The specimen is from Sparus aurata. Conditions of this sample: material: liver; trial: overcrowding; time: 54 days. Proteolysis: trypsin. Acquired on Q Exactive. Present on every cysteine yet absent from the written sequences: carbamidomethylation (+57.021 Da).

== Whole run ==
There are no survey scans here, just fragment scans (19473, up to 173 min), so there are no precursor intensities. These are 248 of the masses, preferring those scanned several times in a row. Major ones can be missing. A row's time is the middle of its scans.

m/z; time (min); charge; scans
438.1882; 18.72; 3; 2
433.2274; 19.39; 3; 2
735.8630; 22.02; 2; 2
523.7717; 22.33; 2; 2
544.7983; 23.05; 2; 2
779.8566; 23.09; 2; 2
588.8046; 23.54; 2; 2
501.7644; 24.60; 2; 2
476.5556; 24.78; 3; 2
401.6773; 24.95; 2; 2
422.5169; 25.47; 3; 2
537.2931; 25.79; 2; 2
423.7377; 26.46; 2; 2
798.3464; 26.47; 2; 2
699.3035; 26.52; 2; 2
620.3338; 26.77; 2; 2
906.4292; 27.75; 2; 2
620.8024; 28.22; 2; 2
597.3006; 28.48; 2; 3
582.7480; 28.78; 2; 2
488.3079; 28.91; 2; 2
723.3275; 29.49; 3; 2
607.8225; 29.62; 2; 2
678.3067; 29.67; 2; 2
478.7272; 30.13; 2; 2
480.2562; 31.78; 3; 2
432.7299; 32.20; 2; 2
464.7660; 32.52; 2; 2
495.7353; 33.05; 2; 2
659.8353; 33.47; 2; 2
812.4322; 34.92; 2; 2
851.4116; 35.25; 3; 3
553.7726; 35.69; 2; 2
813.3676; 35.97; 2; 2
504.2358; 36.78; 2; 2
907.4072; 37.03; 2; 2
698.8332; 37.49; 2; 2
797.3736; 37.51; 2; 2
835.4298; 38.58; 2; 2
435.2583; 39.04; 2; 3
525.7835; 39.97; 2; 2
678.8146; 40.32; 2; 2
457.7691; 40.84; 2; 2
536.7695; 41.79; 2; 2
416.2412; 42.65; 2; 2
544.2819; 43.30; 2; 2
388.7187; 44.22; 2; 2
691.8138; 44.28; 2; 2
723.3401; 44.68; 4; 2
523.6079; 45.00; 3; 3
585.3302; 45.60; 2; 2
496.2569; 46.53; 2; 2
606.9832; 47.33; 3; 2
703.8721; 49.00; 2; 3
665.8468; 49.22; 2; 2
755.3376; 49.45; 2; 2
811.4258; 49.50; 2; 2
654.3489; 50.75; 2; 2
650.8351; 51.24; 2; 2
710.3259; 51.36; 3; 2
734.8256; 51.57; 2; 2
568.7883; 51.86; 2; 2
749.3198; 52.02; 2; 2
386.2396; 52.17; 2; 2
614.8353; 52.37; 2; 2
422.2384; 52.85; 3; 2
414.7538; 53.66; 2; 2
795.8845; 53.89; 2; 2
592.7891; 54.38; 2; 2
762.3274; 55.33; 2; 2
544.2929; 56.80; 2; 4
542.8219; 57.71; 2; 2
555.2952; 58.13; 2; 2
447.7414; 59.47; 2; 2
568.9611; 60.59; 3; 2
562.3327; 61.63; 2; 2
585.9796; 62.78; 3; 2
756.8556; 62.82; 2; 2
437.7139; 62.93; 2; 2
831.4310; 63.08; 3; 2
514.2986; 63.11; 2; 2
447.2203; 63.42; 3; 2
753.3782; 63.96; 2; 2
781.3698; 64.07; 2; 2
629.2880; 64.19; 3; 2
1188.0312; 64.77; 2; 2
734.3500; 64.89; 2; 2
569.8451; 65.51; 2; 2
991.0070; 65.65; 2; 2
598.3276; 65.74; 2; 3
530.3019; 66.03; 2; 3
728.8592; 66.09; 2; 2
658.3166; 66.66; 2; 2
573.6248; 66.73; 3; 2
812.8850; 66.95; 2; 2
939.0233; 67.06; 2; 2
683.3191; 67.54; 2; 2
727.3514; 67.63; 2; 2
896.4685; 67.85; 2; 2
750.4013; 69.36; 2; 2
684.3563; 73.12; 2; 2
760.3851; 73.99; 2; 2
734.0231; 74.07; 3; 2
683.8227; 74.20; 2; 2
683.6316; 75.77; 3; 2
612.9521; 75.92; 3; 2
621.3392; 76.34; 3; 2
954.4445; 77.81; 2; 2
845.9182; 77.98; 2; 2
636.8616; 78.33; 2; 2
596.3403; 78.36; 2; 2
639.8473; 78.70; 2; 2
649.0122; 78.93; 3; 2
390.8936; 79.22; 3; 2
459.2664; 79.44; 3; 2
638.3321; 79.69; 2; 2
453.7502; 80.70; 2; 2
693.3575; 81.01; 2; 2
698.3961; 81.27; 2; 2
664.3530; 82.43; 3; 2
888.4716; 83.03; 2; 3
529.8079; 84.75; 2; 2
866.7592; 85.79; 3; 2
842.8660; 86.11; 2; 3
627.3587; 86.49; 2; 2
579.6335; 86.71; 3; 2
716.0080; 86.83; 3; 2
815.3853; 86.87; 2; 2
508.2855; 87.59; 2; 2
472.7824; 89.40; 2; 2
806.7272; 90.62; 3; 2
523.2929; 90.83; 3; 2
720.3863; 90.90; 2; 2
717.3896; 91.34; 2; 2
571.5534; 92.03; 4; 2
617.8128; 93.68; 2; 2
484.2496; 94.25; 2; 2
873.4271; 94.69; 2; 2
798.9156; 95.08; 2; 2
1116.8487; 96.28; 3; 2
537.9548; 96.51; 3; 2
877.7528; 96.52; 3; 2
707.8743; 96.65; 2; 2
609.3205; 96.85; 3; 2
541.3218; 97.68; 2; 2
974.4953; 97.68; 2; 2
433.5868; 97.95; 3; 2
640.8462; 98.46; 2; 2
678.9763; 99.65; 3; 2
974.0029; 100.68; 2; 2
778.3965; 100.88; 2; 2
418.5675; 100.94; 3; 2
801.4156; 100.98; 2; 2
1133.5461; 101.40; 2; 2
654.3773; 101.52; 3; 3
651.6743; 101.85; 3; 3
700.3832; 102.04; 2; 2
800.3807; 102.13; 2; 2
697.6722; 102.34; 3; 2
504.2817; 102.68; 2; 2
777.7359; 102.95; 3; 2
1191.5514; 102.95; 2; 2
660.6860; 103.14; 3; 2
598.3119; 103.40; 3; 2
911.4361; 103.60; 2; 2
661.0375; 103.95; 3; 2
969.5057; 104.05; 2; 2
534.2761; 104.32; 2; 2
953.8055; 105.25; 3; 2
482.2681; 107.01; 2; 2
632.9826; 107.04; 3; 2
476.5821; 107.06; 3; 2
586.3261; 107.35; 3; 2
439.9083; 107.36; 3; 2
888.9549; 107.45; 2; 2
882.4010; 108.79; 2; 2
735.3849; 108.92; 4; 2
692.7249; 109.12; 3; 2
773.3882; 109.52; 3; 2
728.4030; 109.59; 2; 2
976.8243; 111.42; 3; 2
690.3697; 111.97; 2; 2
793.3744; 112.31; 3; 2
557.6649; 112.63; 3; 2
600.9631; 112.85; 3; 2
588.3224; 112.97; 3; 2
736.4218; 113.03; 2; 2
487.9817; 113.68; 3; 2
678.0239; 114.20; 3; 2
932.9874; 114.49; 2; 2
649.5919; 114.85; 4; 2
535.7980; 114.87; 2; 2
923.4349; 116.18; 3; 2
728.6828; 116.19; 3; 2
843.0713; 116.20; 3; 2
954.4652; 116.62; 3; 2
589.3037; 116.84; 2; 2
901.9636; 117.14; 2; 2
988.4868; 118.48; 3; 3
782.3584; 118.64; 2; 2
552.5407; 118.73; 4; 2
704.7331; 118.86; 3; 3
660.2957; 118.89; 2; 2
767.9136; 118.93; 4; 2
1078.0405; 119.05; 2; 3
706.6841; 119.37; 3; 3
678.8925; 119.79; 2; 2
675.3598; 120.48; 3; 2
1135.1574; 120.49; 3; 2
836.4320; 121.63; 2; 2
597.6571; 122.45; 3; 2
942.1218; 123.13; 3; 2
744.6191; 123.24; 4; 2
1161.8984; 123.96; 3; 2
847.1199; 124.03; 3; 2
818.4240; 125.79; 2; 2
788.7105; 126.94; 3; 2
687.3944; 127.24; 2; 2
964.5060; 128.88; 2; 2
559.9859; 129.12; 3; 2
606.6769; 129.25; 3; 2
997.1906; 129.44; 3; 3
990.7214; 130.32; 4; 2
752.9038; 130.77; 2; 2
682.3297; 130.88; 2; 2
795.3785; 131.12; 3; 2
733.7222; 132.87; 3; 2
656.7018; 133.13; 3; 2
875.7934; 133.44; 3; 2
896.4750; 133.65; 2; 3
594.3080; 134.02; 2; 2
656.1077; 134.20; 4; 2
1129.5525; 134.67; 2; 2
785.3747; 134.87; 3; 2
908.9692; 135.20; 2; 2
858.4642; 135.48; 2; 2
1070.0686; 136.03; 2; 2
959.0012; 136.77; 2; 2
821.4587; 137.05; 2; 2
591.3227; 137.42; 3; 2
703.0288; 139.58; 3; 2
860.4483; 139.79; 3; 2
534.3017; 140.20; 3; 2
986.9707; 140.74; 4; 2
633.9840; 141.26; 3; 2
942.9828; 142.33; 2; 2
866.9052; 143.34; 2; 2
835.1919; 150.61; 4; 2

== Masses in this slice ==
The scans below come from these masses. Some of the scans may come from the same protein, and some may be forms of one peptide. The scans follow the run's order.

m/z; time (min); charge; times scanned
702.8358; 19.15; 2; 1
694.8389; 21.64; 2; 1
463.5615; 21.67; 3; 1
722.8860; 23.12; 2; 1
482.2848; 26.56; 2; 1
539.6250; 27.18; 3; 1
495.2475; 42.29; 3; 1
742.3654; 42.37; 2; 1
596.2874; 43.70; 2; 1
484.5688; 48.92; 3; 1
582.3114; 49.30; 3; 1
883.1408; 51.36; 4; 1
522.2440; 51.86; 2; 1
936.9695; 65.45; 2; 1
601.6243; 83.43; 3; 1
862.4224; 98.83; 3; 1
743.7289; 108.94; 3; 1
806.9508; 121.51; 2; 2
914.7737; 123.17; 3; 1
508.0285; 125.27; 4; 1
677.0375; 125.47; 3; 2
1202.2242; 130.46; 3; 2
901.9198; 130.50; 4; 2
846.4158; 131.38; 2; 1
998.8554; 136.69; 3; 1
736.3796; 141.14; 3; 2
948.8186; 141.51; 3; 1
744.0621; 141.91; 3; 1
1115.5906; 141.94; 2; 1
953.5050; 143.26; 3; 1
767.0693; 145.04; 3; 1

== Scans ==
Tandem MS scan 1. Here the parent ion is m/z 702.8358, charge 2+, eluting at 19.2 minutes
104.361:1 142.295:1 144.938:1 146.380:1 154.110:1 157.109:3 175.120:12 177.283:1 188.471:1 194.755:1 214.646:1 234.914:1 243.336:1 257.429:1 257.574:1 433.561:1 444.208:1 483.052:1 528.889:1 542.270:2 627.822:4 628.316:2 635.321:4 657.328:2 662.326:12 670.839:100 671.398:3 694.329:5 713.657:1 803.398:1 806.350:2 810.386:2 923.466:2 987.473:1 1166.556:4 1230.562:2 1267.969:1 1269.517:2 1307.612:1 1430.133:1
Possible identities: {"RQQEM(+15.99)NALQDR": "90%"}
From: Ribosome binding protein 1a (RRBP1, A0A671YV38)
Assignments:
- y_1-H2O, 157.11
- y_1, 175.12
- b_4, 542.27
- parent-CH4SO(2+), 670.84
- parent-NH3(2+), 694.33
- b_7-CH4SO, 810.39
- b_8-CH4SO, 923.47
- b_8, 987.47
- b_10-CH4SO, 1166.56
- b_10, 1230.56

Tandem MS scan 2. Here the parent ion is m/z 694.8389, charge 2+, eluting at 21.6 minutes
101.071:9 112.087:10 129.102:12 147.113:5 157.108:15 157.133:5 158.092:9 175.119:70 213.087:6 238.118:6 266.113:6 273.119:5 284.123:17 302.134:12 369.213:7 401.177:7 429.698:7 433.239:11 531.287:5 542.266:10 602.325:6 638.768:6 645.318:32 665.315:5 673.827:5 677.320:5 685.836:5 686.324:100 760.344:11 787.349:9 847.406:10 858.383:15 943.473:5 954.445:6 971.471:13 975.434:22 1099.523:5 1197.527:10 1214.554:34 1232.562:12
Compared with scan 1, the neutral mass is about 15.99 Da lighter. Recurring here: that scan's b_4 and y_1. Moved by the same mass: scan 1's b_8 to 971.47, b_10 to 1214.55.
Possible identities: {"RQQEMNALQDR": "99%"}
From: Ribosome binding protein 1a (RRBP1, A0A671YV38)
Assignments:
- immonium Q, 101.07
- immonium R-NH3, 112.09
- y_1-H2O, 157.11
- y_1-NH3, 158.09
- y_1, 175.12
- y_2-NH3, 273.12
- y_3-NH3, 401.18
- b_7(2+), 429.70
- y_4, 531.29
- b_4, 542.27
- y_5, 602.33
- parent-H2O(2+), 685.84
- parent-NH3(2+), 686.32
- b_6, 787.35
- y_7, 847.41
- b_7, 858.38
- a_8, 943.47
- b_8-NH3, 954.45
- b_8, 971.47
- b_9, 1099.52
- b_10-NH3, 1197.53
- b_10, 1214.55
- y_10, 1232.56

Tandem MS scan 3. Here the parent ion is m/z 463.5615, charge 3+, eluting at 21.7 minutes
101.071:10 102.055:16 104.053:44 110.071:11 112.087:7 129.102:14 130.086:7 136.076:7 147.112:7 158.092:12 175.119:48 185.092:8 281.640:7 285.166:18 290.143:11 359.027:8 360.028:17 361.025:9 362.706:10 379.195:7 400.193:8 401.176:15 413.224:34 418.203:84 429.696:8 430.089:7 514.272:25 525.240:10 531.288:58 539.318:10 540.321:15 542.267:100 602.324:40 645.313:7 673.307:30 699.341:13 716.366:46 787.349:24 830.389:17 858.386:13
Same neutral mass as scan 2, in a different charge state and at about the same time. The peaks in common include scan 2's b_4, b_6, b_7, b_7(2+), y_1, y_4 and y_5.
Possible identities: {"RQQEMNALQDR": "99%"}
From: Ribosome binding protein 1a (RRBP1, A0A671YV38)
Assignments:
- immonium Q, 101.07
- immonium E, 102.06
- immonium M, 104.05
- immonium R-NH3, 112.09
- y_1-NH3, 158.09
- y_1, 175.12
- b_2, 285.17
- y_2, 290.14
- y_3-H2O, 400.19
- y_3-NH3, 401.18
- b_3, 413.22
- y_3, 418.20
- b_7(2+), 429.70
- a_4, 514.27
- b_4-NH3, 525.24
- y_4, 531.29
- b_4, 542.27
- y_5, 602.32
- a_5, 645.31
- b_5, 673.31
- y_6-NH3, 699.34
- y_6, 716.37
- b_6, 787.35
- a_7, 830.39
- b_7, 858.39

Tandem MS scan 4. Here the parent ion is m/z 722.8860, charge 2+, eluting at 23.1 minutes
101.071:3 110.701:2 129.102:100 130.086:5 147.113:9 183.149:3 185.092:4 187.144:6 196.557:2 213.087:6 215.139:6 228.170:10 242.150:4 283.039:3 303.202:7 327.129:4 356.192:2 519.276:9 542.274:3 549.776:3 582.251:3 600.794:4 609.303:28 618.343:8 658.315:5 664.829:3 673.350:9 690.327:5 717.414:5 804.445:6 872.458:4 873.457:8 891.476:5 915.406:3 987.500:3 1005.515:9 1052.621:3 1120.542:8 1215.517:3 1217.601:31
Possible identities: {"VKPDNSSVVTDGVK": "99%"}
From: Electron transfer flavoprotein subunit beta (ETFB, A0A671Y1S7)
Assignments:
- y_1-H2O, 129.10
- y_1-NH3, 130.09
- y_1, 147.11
- internal-PD-CO, 185.09
- internal-PD, 213.09
- b_2, 228.17
- y_3, 303.20
- internal-PDN, 327.13
- y_5, 519.28
- y_12-NH3(2+), 600.79
- y_12(2+), 609.30
- y_6, 618.34
- y_13(2+), 673.35
- y_7, 717.41
- y_8, 804.45
- y_9, 891.48
- y_10-H2O, 987.50
- y_10, 1005.52
- y_11, 1120.54
- y_12, 1217.60

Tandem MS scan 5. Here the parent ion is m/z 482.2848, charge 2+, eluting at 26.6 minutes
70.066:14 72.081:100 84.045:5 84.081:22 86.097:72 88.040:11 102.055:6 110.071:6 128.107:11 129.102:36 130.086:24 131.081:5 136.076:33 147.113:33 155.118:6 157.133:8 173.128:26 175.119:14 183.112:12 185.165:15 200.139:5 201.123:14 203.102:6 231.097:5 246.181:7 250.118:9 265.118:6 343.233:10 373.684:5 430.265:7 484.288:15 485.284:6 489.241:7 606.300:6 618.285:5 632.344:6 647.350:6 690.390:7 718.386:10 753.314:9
Possible identities: {"RVIDYAVK": "70%", "another sequence or form": "30%"}
From: Electron transfer flavoprotein subunit beta (ETFB, A0A671Y1S7), if the peptide is right
Assignments:
- immonium V, 72.08
- immonium K-NH3, 84.08
- immonium L/I, 86.10
- immonium D, 88.04
- y_1-H2O, 129.10
- y_1-NH3, 130.09
- immonium Y, 136.08
- y_1, 147.11
- y_2, 246.18
- b_4, 484.29
- b_5, 647.35
- a_6, 690.39
- b_6, 718.39

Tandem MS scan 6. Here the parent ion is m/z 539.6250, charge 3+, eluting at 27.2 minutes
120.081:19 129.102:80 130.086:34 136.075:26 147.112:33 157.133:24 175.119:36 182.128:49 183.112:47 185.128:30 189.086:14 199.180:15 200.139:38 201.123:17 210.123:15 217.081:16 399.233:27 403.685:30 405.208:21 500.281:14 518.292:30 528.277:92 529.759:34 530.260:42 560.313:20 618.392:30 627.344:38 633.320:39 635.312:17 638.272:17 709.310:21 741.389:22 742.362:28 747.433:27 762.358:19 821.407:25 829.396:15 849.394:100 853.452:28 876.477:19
Possible identities: {"RLEEVNEELRTTK": "99%"}
From: Ribosome binding protein 1a (RRBP1, A0A671YV38)
Assignments:
- y_1-H2O, 129.10
- y_1-NH3, 130.09
- y_1, 147.11
- b_3, 399.23
- a_4, 500.28
- b_4, 528.28
- y_5, 618.39
- b_5, 627.34
- b_6, 741.39
- y_6, 747.43
- y_7, 876.48
Likely co-fragmented peptide: QVSEDLTER (2+), giving y_1 175.12, y_3 405.21, y_4 518.29, y_5 633.32, y_6 762.36, y_7 849.39

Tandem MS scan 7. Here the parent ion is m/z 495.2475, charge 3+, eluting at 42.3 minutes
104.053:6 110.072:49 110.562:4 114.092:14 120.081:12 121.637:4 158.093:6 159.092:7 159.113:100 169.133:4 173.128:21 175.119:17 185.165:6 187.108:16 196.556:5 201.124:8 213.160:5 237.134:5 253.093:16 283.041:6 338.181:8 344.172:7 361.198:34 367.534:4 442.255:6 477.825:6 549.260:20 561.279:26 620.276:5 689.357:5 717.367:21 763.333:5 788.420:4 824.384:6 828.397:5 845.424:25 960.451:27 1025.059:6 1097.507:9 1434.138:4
Possible identities: {"SVTVHDQGVAEWR": "99%"}
From: E1 ubiquitin-activating enzyme (uba1, A0A671UQN0)
Assignments:
- immonium H, 110.07
- y_1-NH3, 158.09
- immonium W, 159.09
- a_2, 159.11
- internal-VT-CO, 173.13
- y_1, 175.12
- b_2, 187.11
- internal-VT, 201.12
- internal-VH, 237.13
- internal-HD, 253.09
- internal-TVH, 338.18
- y_2-NH3, 344.17
- y_2, 361.20
- y_9(2+), 549.26
- y_4, 561.28
- y_6, 717.37
- b_8, 824.38
- y_7-NH3, 828.40
- y_7, 845.42
- y_8, 960.45
- y_9, 1097.51

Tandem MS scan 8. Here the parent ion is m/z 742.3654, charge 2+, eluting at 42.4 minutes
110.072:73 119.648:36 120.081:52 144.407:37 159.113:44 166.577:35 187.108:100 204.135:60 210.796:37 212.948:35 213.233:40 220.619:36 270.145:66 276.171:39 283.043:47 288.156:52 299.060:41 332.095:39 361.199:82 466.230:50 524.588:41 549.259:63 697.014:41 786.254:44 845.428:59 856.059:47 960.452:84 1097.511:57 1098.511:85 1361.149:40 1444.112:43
Same neutral mass as scan 7, in a different charge state and at about the same time. Shared peaks include that scan's b_2, y_2, y_7, y_8, y_9 and y_9(2+).
Possible identities: {"SVTVHDQGVAEWR": "99%"}
From: E1 ubiquitin-activating enzyme (uba1, A0A671UQN0)
Assignments:
- immonium H, 110.07
- a_2, 159.11
- b_2, 187.11
- b_3-H2O, 270.15
- b_3, 288.16
- y_2, 361.20
- y_9(2+), 549.26
- y_7, 845.43
- y_8, 960.45
- y_9, 1097.51

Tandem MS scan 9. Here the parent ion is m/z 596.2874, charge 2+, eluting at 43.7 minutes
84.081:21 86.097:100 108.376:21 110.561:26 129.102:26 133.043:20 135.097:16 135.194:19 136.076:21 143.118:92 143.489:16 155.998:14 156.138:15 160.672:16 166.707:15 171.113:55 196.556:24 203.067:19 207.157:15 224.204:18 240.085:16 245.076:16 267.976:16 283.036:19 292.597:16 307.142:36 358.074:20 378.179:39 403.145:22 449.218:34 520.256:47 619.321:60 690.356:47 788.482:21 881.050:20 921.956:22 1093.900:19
Possible identities: {"GLSDEAVAAACK": "99%"}
From: Lactoylglutathione lyase (GLO1, A0A671YQL2)
Assignments:
- immonium K-NH3, 84.08
- immonium L/I, 86.10
- y_1-H2O, 129.10
- immonium C(cam), 133.04
- a_2, 143.12
- b_2, 171.11
- internal-SD, 203.07
- internal-DE, 245.08
- y_2, 307.14
- y_3, 378.18
- internal-SDEA, 403.15
- y_4, 449.22
- y_5, 520.26
- y_6, 619.32
- y_7, 690.36

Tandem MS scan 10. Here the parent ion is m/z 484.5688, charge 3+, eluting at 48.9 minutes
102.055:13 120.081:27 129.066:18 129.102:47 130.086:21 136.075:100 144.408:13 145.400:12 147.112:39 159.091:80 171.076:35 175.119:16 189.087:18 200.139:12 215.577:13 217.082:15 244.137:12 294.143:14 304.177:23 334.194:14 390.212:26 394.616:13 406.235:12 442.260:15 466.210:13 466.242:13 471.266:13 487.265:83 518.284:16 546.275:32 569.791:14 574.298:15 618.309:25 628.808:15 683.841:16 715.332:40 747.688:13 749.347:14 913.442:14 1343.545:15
Possible identities: {"TDLRDNYSPGWK": "99%"}
From: Bifunctional glutamate/proline--tRNA ligase (EPRS1, A0A671YUF6)
Assignments:
- y_1-H2O, 129.10
- y_1-NH3, 130.09
- immonium Y, 136.08
- y_1, 147.11
- immonium W, 159.09
- a_2, 189.09
- b_2, 217.08
- y_4(2+), 244.14
- y_3, 390.21
- y_4, 487.27
- y_5, 574.30
- y_10(2+), 618.31
- b_6, 715.33

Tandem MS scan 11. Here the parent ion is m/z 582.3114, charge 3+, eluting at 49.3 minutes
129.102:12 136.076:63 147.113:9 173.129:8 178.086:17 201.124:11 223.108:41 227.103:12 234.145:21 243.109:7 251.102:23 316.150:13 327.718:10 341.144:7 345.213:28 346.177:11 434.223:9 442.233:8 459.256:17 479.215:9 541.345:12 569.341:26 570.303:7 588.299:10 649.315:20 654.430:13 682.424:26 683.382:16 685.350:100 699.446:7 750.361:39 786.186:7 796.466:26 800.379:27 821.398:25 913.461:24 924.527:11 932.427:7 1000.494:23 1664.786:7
Possible identities: {"ILRDALNQATSQAESK": "99%"}
From: Ribosome binding protein 1a (RRBP1, A0A671YV38)
Assignments:
- y_1-H2O, 129.10
- y_1, 147.11
- y_2, 234.15
- y_4, 434.22
- a_5, 541.35
- b_5, 569.34
- y_6, 649.32
- a_6, 654.43
- b_6, 682.42
- y_7, 750.36
- b_7, 796.47
- y_8, 821.40
- b_8, 924.53
- y_9-NH3, 932.43

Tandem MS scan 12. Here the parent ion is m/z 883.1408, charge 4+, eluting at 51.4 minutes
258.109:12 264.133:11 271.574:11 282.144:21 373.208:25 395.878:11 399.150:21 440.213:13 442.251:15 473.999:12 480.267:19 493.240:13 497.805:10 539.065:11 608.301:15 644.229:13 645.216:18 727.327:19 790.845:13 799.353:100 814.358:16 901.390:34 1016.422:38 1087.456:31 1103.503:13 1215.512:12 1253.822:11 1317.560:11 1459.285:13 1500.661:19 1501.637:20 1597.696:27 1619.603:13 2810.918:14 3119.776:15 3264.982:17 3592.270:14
Possible identities: {"QETGMDYKPGMSPPSSAPAPPSTQADSSSCPHAR": "90%"}
From: Bifunctional glutamate/proline--tRNA ligase (EPRS1, A0A671YUF6)
Assignments:
- b_2, 258.11
- internal-SPP-H2O, 264.13
- internal-SPP, 282.14
- b_4-NH3, 399.15
- internal-PPSSA, 440.21
- y_4, 480.27
- b_6-H2O, 644.23
- b_6-NH3, 645.22
- y_6, 727.33
- y_15-NH3(2+), 790.85
- y_15(2+), 799.35
- y_7, 814.36
- y_8, 901.39
- y_9, 1016.42
- y_10, 1087.46
- y_11, 1215.51
- y_14, 1500.66
- b_14-H2O, 1501.64
- y_15, 1597.70

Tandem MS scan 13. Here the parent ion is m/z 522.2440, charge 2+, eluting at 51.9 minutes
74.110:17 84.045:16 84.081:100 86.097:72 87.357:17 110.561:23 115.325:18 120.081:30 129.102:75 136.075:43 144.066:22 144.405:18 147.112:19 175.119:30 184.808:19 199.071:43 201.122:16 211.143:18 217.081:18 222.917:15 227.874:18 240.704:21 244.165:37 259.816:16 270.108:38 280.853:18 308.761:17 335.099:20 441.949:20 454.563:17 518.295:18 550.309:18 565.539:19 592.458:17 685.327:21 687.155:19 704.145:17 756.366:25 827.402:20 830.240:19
Possible identities: {"DTAAYFAER": "98%"}
From: Annexin (LOC115571266, A0A671XDR7)
Assignments:
- immonium E-H2O, 84.05
- immonium F, 120.08
- immonium Y, 136.08
- y_1, 175.12
- b_2-H2O, 199.07
- b_2, 217.08
- b_3-H2O, 270.11
- y_5, 685.33
- y_6, 756.37
- y_7, 827.40

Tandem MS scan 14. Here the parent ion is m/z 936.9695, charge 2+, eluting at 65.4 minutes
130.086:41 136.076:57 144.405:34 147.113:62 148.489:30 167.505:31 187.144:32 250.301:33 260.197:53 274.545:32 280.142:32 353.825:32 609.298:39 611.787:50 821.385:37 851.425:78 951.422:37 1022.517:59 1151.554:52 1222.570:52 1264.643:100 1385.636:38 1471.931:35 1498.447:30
Possible identities: {"TLQEHLEGQGEYVELK": "90%"}
From: Ribosome binding protein 1a (RRBP1, A0A671YV38)
Assignments:
- y_1-NH3, 130.09
- immonium Y, 136.08
- y_1, 147.11
- a_2, 187.14
- y_2, 260.20
- b_5, 609.30
- b_11(2+), 611.79
- y_14-NH3(2+), 821.39
- b_7, 851.43
- y_9, 1022.52
- y_10, 1151.55
- b_11, 1222.57
- y_11, 1264.64
- b_12, 1385.64

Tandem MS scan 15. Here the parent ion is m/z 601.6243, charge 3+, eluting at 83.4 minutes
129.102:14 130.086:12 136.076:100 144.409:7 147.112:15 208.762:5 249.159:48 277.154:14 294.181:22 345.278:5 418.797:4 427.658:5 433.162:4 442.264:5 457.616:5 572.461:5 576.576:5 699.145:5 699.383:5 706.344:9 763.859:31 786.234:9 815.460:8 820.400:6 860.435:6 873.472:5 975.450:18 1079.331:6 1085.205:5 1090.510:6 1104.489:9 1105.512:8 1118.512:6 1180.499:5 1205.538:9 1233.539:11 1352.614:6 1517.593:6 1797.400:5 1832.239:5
Possible identities: {"YLDSVRPFASDEEFK": "90%"}
From: Peroxisomal carnitine O-octanoyltransferase (CROT, A0A671UQM5)
Assignments:
- y_1-H2O, 129.10
- y_1-NH3, 130.09
- immonium Y, 136.08
- y_1, 147.11
- a_2, 249.16
- b_2, 277.15
- y_2, 294.18
- y_12(2+), 706.34
- y_13(2+), 763.86
- y_14(2+), 820.40

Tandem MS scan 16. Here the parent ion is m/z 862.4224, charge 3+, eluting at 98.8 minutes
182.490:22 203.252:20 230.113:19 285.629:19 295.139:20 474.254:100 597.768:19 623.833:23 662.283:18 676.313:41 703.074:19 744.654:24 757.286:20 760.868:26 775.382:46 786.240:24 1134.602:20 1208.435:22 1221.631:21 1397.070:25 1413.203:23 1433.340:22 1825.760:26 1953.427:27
Possible identities: {"TAGTAPSGAHTEPWTFVVVSDPETK": "60%", "another sequence or form": "40%"}
From: iodotyrosine deiodinase (IYD, A0A671WAA7), if the peptide is right
Assignments:
- b_3, 230.11
- y_4, 474.25
- y_6, 676.31
- y_7, 775.38
- y_11, 1221.63

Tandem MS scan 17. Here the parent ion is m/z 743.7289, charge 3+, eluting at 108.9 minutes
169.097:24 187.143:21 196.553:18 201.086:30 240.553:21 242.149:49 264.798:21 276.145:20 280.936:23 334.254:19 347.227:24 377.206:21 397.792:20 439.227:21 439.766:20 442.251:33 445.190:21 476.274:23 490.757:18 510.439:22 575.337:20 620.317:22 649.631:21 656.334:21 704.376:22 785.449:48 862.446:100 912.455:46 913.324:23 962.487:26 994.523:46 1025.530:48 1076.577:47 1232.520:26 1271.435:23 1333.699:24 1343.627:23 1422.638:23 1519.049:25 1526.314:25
Possible identities: {"LQQQEREIQTLSAEVESLK": "99%"}
From: Arginine--tRNA ligase, cytoplasmic (RARS1, A0A671UBU0)
Assignments:
- b_2, 242.15
- y_3, 347.23
- internal-EVES, 445.19
- y_4, 476.27
- y_5, 575.34
- y_6, 704.38
- y_8, 862.45
- b_7, 912.46
- y_17(2+), 994.52
- b_8, 1025.53
- y_10, 1076.58

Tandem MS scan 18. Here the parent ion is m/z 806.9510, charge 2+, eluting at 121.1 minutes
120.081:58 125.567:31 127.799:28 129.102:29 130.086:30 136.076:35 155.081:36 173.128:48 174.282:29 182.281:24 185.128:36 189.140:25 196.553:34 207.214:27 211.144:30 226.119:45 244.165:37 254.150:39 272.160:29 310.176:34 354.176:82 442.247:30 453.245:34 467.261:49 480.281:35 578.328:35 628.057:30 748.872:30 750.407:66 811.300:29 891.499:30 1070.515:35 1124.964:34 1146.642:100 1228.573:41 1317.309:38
Possible identities: {"LPGAQPVEVLEAVYK": "90%"}
From: E1 ubiquitin-activating enzyme (uba1, A0A671UQN0)
Assignments:
- y_1-H2O, 129.10
- y_1-NH3, 130.09
- immonium Y, 136.08
- b_2, 211.14
- internal-PGA, 226.12
- y_2, 310.18
- internal-PGAQ, 354.18
- b_5, 467.26
- y_4, 480.28
- y_14(2+), 750.41
- b_9, 891.50
- y_10, 1146.64

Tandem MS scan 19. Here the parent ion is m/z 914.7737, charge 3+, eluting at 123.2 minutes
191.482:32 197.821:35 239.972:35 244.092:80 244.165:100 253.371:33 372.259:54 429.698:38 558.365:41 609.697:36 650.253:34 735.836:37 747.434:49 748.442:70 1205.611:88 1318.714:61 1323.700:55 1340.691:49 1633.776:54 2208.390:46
Possible identities: {"FGWTENDEGQIFIFNQEESVKPK": "60%", "another sequence or form": "40%"}
From: Eukaryotic translation initiation factor 3 subunit K (EIF3K, A0A671WES7), if the peptide is right
Assignments:
- y_2, 244.17
- y_3, 372.26
- y_5, 558.37
- y_10, 1205.61
- y_11, 1318.71

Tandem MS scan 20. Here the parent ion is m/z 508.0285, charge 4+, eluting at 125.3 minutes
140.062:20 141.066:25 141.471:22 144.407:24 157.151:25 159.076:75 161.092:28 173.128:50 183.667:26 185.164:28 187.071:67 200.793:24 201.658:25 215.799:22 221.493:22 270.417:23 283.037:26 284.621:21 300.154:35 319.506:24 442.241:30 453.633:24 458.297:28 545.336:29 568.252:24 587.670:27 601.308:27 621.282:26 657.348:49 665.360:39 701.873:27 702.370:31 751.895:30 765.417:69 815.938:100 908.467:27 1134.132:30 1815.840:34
Possible identities: {"DALVTSIQEELRELREK": "90%"}
From: Ribosome binding protein 1a (RRBP1, A0A671YV38)
Assignments:
- a_2, 159.08
- b_2, 187.07
- b_3, 300.15
- y_4, 545.34
- y_5-NH3, 657.35
- y_10(2+), 665.36
- y_12(2+), 765.42
- y_13(2+), 815.94

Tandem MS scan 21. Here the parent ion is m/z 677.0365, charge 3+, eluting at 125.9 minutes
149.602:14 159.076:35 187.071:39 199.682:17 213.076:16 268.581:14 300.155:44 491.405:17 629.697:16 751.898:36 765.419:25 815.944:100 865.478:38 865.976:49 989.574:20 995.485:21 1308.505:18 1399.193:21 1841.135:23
Same neutral mass as scan 20, at another charge. The peaks in common include that scan's b_2, b_3, y_12(2+) and y_13(2+).
Possible identities: {"DALVTSIQEELRELREK": "90%"}
From: Ribosome binding protein 1a (RRBP1, A0A671YV38)
Assignments:
- a_2, 159.08
- b_2, 187.07
- b_3, 300.16
- y_12(2+), 765.42
- y_13(2+), 815.94
- y_14(2+), 865.48
- y_14(2+) isotope, 865.98

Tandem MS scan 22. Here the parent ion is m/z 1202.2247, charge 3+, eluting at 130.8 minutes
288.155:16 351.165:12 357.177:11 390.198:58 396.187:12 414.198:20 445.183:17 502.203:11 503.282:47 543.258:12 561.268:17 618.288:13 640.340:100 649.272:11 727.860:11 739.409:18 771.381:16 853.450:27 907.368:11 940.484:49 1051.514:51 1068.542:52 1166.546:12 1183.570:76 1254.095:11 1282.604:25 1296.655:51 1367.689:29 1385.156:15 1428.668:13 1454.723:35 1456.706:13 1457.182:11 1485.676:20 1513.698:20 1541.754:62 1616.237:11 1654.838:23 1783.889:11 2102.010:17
Possible identities: {"TVSSGFGGGSGFGGGSGFGGGFELSSALDQSNVHLNEK": "99%"}
From: Keratin 15 (krt94, A0A671TYG4) (or a close relative)
Assignments:
- b_3, 288.16
- b_4-H2O, 357.18
- y_3, 390.20
- b_5-H2O, 414.20
- y_4, 503.28
- b_6-H2O, 561.27
- b_7-H2O, 618.29
- y_5, 640.34
- y_13(2+), 727.86
- y_6, 739.41
- y_14(2+), 771.38
- y_7, 853.45
- y_8, 940.48
- y_20(2+), 1051.51
- y_9, 1068.54
- y_10-NH3, 1166.55
- y_10, 1183.57
- y_25(2+), 1254.10
- y_26(2+), 1282.60
- y_11, 1296.66
- y_12, 1367.69
- y_13, 1454.72
- y_32(2+), 1513.70
- y_14, 1541.75
- y_15, 1654.84
- y_16, 1783.89
- y_20, 2102.01

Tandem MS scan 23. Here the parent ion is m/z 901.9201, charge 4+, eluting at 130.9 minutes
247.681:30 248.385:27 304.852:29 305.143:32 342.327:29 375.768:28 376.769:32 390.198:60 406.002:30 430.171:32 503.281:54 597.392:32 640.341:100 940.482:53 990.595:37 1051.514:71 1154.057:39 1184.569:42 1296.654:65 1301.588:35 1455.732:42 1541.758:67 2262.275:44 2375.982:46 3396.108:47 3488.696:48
The same neutral mass as scan 22, at another charge and at about the same time. The peaks in common include scan 22's y_3, y_4, y_5, y_8, y_11, y_14 and y_20(2+).
Possible identities: {"TVSSGFGGGSGFGGGSGFGGGFELSSALDQSNVHLNEK": "60%", "another sequence or form": "40%"}
From: Keratin 15 (krt94, A0A671TYG4) (or a close relative), if the peptide is right
Assignments:
- y_3, 390.20
- y_4, 503.28
- y_5, 640.34
- y_8, 940.48
- y_20(2+), 1051.51
- y_11, 1296.65
- y_14, 1541.76

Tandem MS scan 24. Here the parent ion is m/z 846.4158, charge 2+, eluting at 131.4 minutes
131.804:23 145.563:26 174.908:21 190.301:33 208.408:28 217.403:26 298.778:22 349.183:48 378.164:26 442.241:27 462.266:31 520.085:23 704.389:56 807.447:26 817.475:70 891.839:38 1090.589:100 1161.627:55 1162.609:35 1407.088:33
Possible identities: {"GAGTDEACLIEILSSR": "90%"}
From: Annexin (LOC115571266, A0A671XDR7)
Assignments:
- y_3, 349.18
- y_4, 462.27
- y_6, 704.39
- y_7, 817.48
- y_9, 1090.59
- y_10, 1161.63

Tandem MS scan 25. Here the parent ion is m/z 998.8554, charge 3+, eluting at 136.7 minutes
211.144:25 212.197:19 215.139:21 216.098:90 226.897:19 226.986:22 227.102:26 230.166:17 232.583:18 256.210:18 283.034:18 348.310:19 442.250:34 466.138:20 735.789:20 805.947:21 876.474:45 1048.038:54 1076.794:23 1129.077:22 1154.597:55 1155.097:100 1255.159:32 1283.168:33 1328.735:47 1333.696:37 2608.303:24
Possible identities: {"SQLTGTVNVEVDAAPQQDLNRVLEEIR": "60%", "another sequence or form": "40%"}
From: Keratin 15 (krt94, A0A671TYG4) (or a close relative), if the peptide is right
Assignments:
- b_2, 216.10
- y_15(2+), 876.47
- y_18(2+), 1048.04
- y_20(2+), 1154.60
- y_20(2+) isotope, 1155.10
- y_23(2+), 1283.17
- y_24(2+), 1333.70

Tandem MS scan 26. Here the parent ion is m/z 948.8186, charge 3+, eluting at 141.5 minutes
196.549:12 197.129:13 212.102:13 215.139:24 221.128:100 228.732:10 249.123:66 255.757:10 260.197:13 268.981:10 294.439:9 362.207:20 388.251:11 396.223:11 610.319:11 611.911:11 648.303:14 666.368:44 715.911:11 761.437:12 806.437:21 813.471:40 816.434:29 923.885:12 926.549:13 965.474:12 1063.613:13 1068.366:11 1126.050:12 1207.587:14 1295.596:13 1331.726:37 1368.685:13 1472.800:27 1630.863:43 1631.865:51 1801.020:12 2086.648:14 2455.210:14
Possible identities: {"TFITSDFMTGIPAMPGNHIPEEVVLK": "90%"}
From: GMP synthase [glutamine-hydrolyzing] (GMPS, A0A671YCN0)
Assignments:
- internal-IT-H2O, 197.13
- internal-IT, 215.14
- a_2, 221.13
- b_2, 249.12
- y_2, 260.20
- b_3, 362.21
- y_12(2+), 666.37
- y_7, 813.47
- y_8, 926.55
- y_9, 1063.61
- y_12, 1331.73
- y_15, 1630.86
- y_15 isotope, 1631.87

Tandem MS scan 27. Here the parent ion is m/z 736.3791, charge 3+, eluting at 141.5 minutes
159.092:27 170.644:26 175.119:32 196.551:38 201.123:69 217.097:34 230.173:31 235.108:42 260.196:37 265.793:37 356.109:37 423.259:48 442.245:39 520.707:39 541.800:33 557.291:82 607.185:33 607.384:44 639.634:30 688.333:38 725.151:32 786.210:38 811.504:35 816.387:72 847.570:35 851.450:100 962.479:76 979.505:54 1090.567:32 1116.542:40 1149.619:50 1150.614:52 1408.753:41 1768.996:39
Possible identities: {"KADLEMQIEGLQDELAYLK": "99%"}
From: Keratin 15 (krt94, A0A671TYG4) (or a close relative)
Assignments:
- internal-AY, 235.11
- y_2, 260.20
- y_3, 423.26
- b_5, 557.29
- y_5, 607.38
- b_6, 688.33
- b_7, 816.39
- y_7, 851.45
- y_8-NH3, 962.48
- y_8, 979.51
- y_10, 1149.62
- y_10 isotope, 1150.61

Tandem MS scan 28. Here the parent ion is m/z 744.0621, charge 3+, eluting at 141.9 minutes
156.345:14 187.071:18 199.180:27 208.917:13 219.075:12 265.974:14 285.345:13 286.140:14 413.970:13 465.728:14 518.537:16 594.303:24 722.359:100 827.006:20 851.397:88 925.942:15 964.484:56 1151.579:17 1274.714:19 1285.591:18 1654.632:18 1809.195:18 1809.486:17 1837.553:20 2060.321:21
Possible identities: {"LIEQGEVLDGVILEGAFNSAR": "60%", "another sequence or form": "40%"}
From: Si:ch211-117n7.7 (LOC115597206, A0A671XLF6), if the peptide is right
Assignments:
- internal-GE, 187.07
- a_2, 199.18
- internal-GEV, 286.14
- y_5, 594.30
- y_7, 722.36
- y_8, 851.40
- y_9, 964.48

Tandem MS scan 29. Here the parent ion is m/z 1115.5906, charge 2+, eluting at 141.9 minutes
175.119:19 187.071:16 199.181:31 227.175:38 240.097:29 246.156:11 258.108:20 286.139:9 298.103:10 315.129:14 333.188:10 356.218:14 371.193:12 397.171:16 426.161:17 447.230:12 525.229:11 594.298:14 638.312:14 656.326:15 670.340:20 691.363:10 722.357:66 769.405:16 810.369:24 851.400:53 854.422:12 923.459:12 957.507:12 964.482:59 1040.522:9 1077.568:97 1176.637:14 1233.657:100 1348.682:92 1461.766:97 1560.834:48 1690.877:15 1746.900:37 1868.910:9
Possible identities: {"LIEQGEVLDGVILEGAFNSAR": "99%"}
From: Si:ch211-117n7.7 (LOC115597206, A0A671XLF6)
Assignments:
- y_1, 175.12
- internal-GE, 187.07
- a_2, 199.18
- b_2, 227.18
- internal-EQ-H2O, 240.10
- y_2, 246.16
- internal-EQ, 258.11
- internal-GEV, 286.14
- internal-EQG, 315.13
- y_3, 333.19
- b_3, 356.22
- internal-IEQ, 371.19
- y_4, 447.23
- y_5, 594.30
- b_6, 670.34
- y_7, 722.36
- b_7, 769.41
- y_8, 851.40
- y_9, 964.48
- y_10, 1077.57
- y_11, 1176.64
- y_12, 1233.66
- y_13, 1348.68
- y_14, 1461.77
- y_15, 1560.83
- y_17, 1746.90
Likely co-fragmented peptide: SHNTDAALLSTISYPAFAVDDDALYSQTLDK (3+), giving y_6 691.36, b_8 810.37, y_7 854.42, b_9 923.46

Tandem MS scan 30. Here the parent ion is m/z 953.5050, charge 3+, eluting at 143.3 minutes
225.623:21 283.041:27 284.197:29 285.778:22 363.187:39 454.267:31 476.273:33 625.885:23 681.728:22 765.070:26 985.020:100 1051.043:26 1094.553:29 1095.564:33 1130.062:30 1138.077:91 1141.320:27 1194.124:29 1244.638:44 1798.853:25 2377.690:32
Possible identities: {"ALVSTISSMPFSEAEAHRLIEILSEK": "60%", "another sequence or form": "40%"}
From: Ribosome binding protein 1a (RRBP1, A0A671YV38), if the peptide is right
Assignments:
- b_3, 284.20
- y_3, 363.19
- b_5-H2O, 454.27
- y_4, 476.27
- y_17(2+), 985.02
- y_21(2+), 1194.12
- y_22(2+), 1244.64

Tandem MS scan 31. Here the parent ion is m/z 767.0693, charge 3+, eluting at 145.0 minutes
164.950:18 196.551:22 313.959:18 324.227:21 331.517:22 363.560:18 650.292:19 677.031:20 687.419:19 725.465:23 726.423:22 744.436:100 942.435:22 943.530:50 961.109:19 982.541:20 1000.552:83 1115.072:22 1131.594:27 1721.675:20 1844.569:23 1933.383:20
Possible identities: {"NAQMAESPLLLMGGAAGTLLQGR": "90%"}
From: 2-hydroxyacyl-CoA lyase 2 (ILVBL, A0A671VCM6)
Assignments:
- internal-PLL, 324.23
- y_6, 687.42
- y_7-H2O, 726.42
- y_7, 744.44
- b_9, 942.44
- y_10, 943.53
- y_11-H2O, 982.54
- y_11, 1000.55
- y_12, 1131.59

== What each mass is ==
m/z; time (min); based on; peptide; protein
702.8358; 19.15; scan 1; RQQEM(+15.99)NALQDR; RRBP1
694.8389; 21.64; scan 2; RQQEMNALQDR; RRBP1
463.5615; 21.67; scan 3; RQQEMNALQDR; RRBP1
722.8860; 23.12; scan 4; VKPDNSSVVTDGVK; ETFB
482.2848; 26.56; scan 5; RVIDYAVK (uncertain); ETFB, if the peptide is right
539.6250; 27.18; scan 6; RLEEVNEELRTTK; RRBP1
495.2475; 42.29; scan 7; SVTVHDQGVAEWR; uba1
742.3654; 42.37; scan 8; SVTVHDQGVAEWR; uba1
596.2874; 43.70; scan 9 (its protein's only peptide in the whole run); GLSDEAVAAACK; GLO1 (rests on one peptide)
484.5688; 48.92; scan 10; TDLRDNYSPGWK; EPRS1
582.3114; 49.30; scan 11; ILRDALNQATSQAESK; RRBP1
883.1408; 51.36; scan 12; QETGMDYKPGMSPPSSAPAPPSTQADSSSCPHAR; EPRS1
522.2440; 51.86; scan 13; DTAAYFAER; Annexin (A0A671XDR7)
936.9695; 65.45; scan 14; TLQEHLEGQGEYVELK; RRBP1
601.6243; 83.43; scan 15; YLDSVRPFASDEEFK; CROT
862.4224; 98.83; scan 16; TAGTAPSGAHTEPWTFVVVSDPETK (uncertain); IYD, if the peptide is right
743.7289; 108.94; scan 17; LQQQEREIQTLSAEVESLK; RARS1
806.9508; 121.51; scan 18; LPGAQPVEVLEAVYK; uba1
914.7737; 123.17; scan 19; FGWTENDEGQIFIFNQEESVKPK (uncertain); EIF3K, if the peptide is right
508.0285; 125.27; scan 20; DALVTSIQEELRELREK; RRBP1
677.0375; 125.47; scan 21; DALVTSIQEELRELREK; RRBP1
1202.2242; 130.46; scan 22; TVSSGFGGGSGFGGGSGFGGGFELSSALDQSNVHLNEK; krt94 (or a close relative)
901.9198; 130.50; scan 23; TVSSGFGGGSGFGGGSGFGGGFELSSALDQSNVHLNEK (uncertain); krt94 (or a close relative), if the peptide is right
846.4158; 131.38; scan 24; GAGTDEACLIEILSSR; Annexin (A0A671XDR7)
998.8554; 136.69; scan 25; SQLTGTVNVEVDAAPQQDLNRVLEEIR (uncertain); krt94 (or a close relative), if the peptide is right
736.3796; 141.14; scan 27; KADLEMQIEGLQDELAYLK; krt94 (or a close relative)
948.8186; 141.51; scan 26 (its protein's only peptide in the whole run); TFITSDFMTGIPAMPGNHIPEEVVLK; GMPS (rests on one peptide)
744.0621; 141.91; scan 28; LIEQGEVLDGVILEGAFNSAR (uncertain); Si:ch211-117n7.7 (A0A671XLF6), if the peptide is right
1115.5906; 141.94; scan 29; LIEQGEVLDGVILEGAFNSAR; Si:ch211-117n7.7 (A0A671XLF6)
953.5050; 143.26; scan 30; ALVSTISSMPFSEAEAHRLIEILSEK (uncertain); RRBP1, if the peptide is right
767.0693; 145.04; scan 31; NAQMAESPLLLMGGAAGTLLQGR; ILVBL

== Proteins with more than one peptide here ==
- Scans 1, 2, 3, 6, 11, 14, 20 and 21: 5 peptides of Ribosome binding protein 1a (RRBP1, A0A671YV38). These scans cover residues 416-426, 469-484, 548-560, 731-747 and 1072-1087 of its 1092 residues. Scan 30 may belong here too.
- Scans 7, 8 and 18: 2 peptides of E1 ubiquitin-activating enzyme (uba1, A0A671UQN0). These scans cover residues 131-143 and 712-726 of its 1090 residues.
- Scans 10 and 12: 2 peptides of Bifunctional glutamate/proline--tRNA ligase (EPRS1, A0A671YUF6). These scans cover residues 802-835 and 1506-1517 of its 1675 residues.
- Scans 13 and 24: 2 peptides of Annexin (LOC115571266, A0A671XDR7). These scans cover residues 297-312 and 441-449 of its 515 residues.
- Scans 22 and 27: 2 peptides of Keratin 15 (krt94, A0A671TYG4). These scans cover residues 50-87 and 203-221 of its 416 residues. Scans 23 and 25 may belong here too.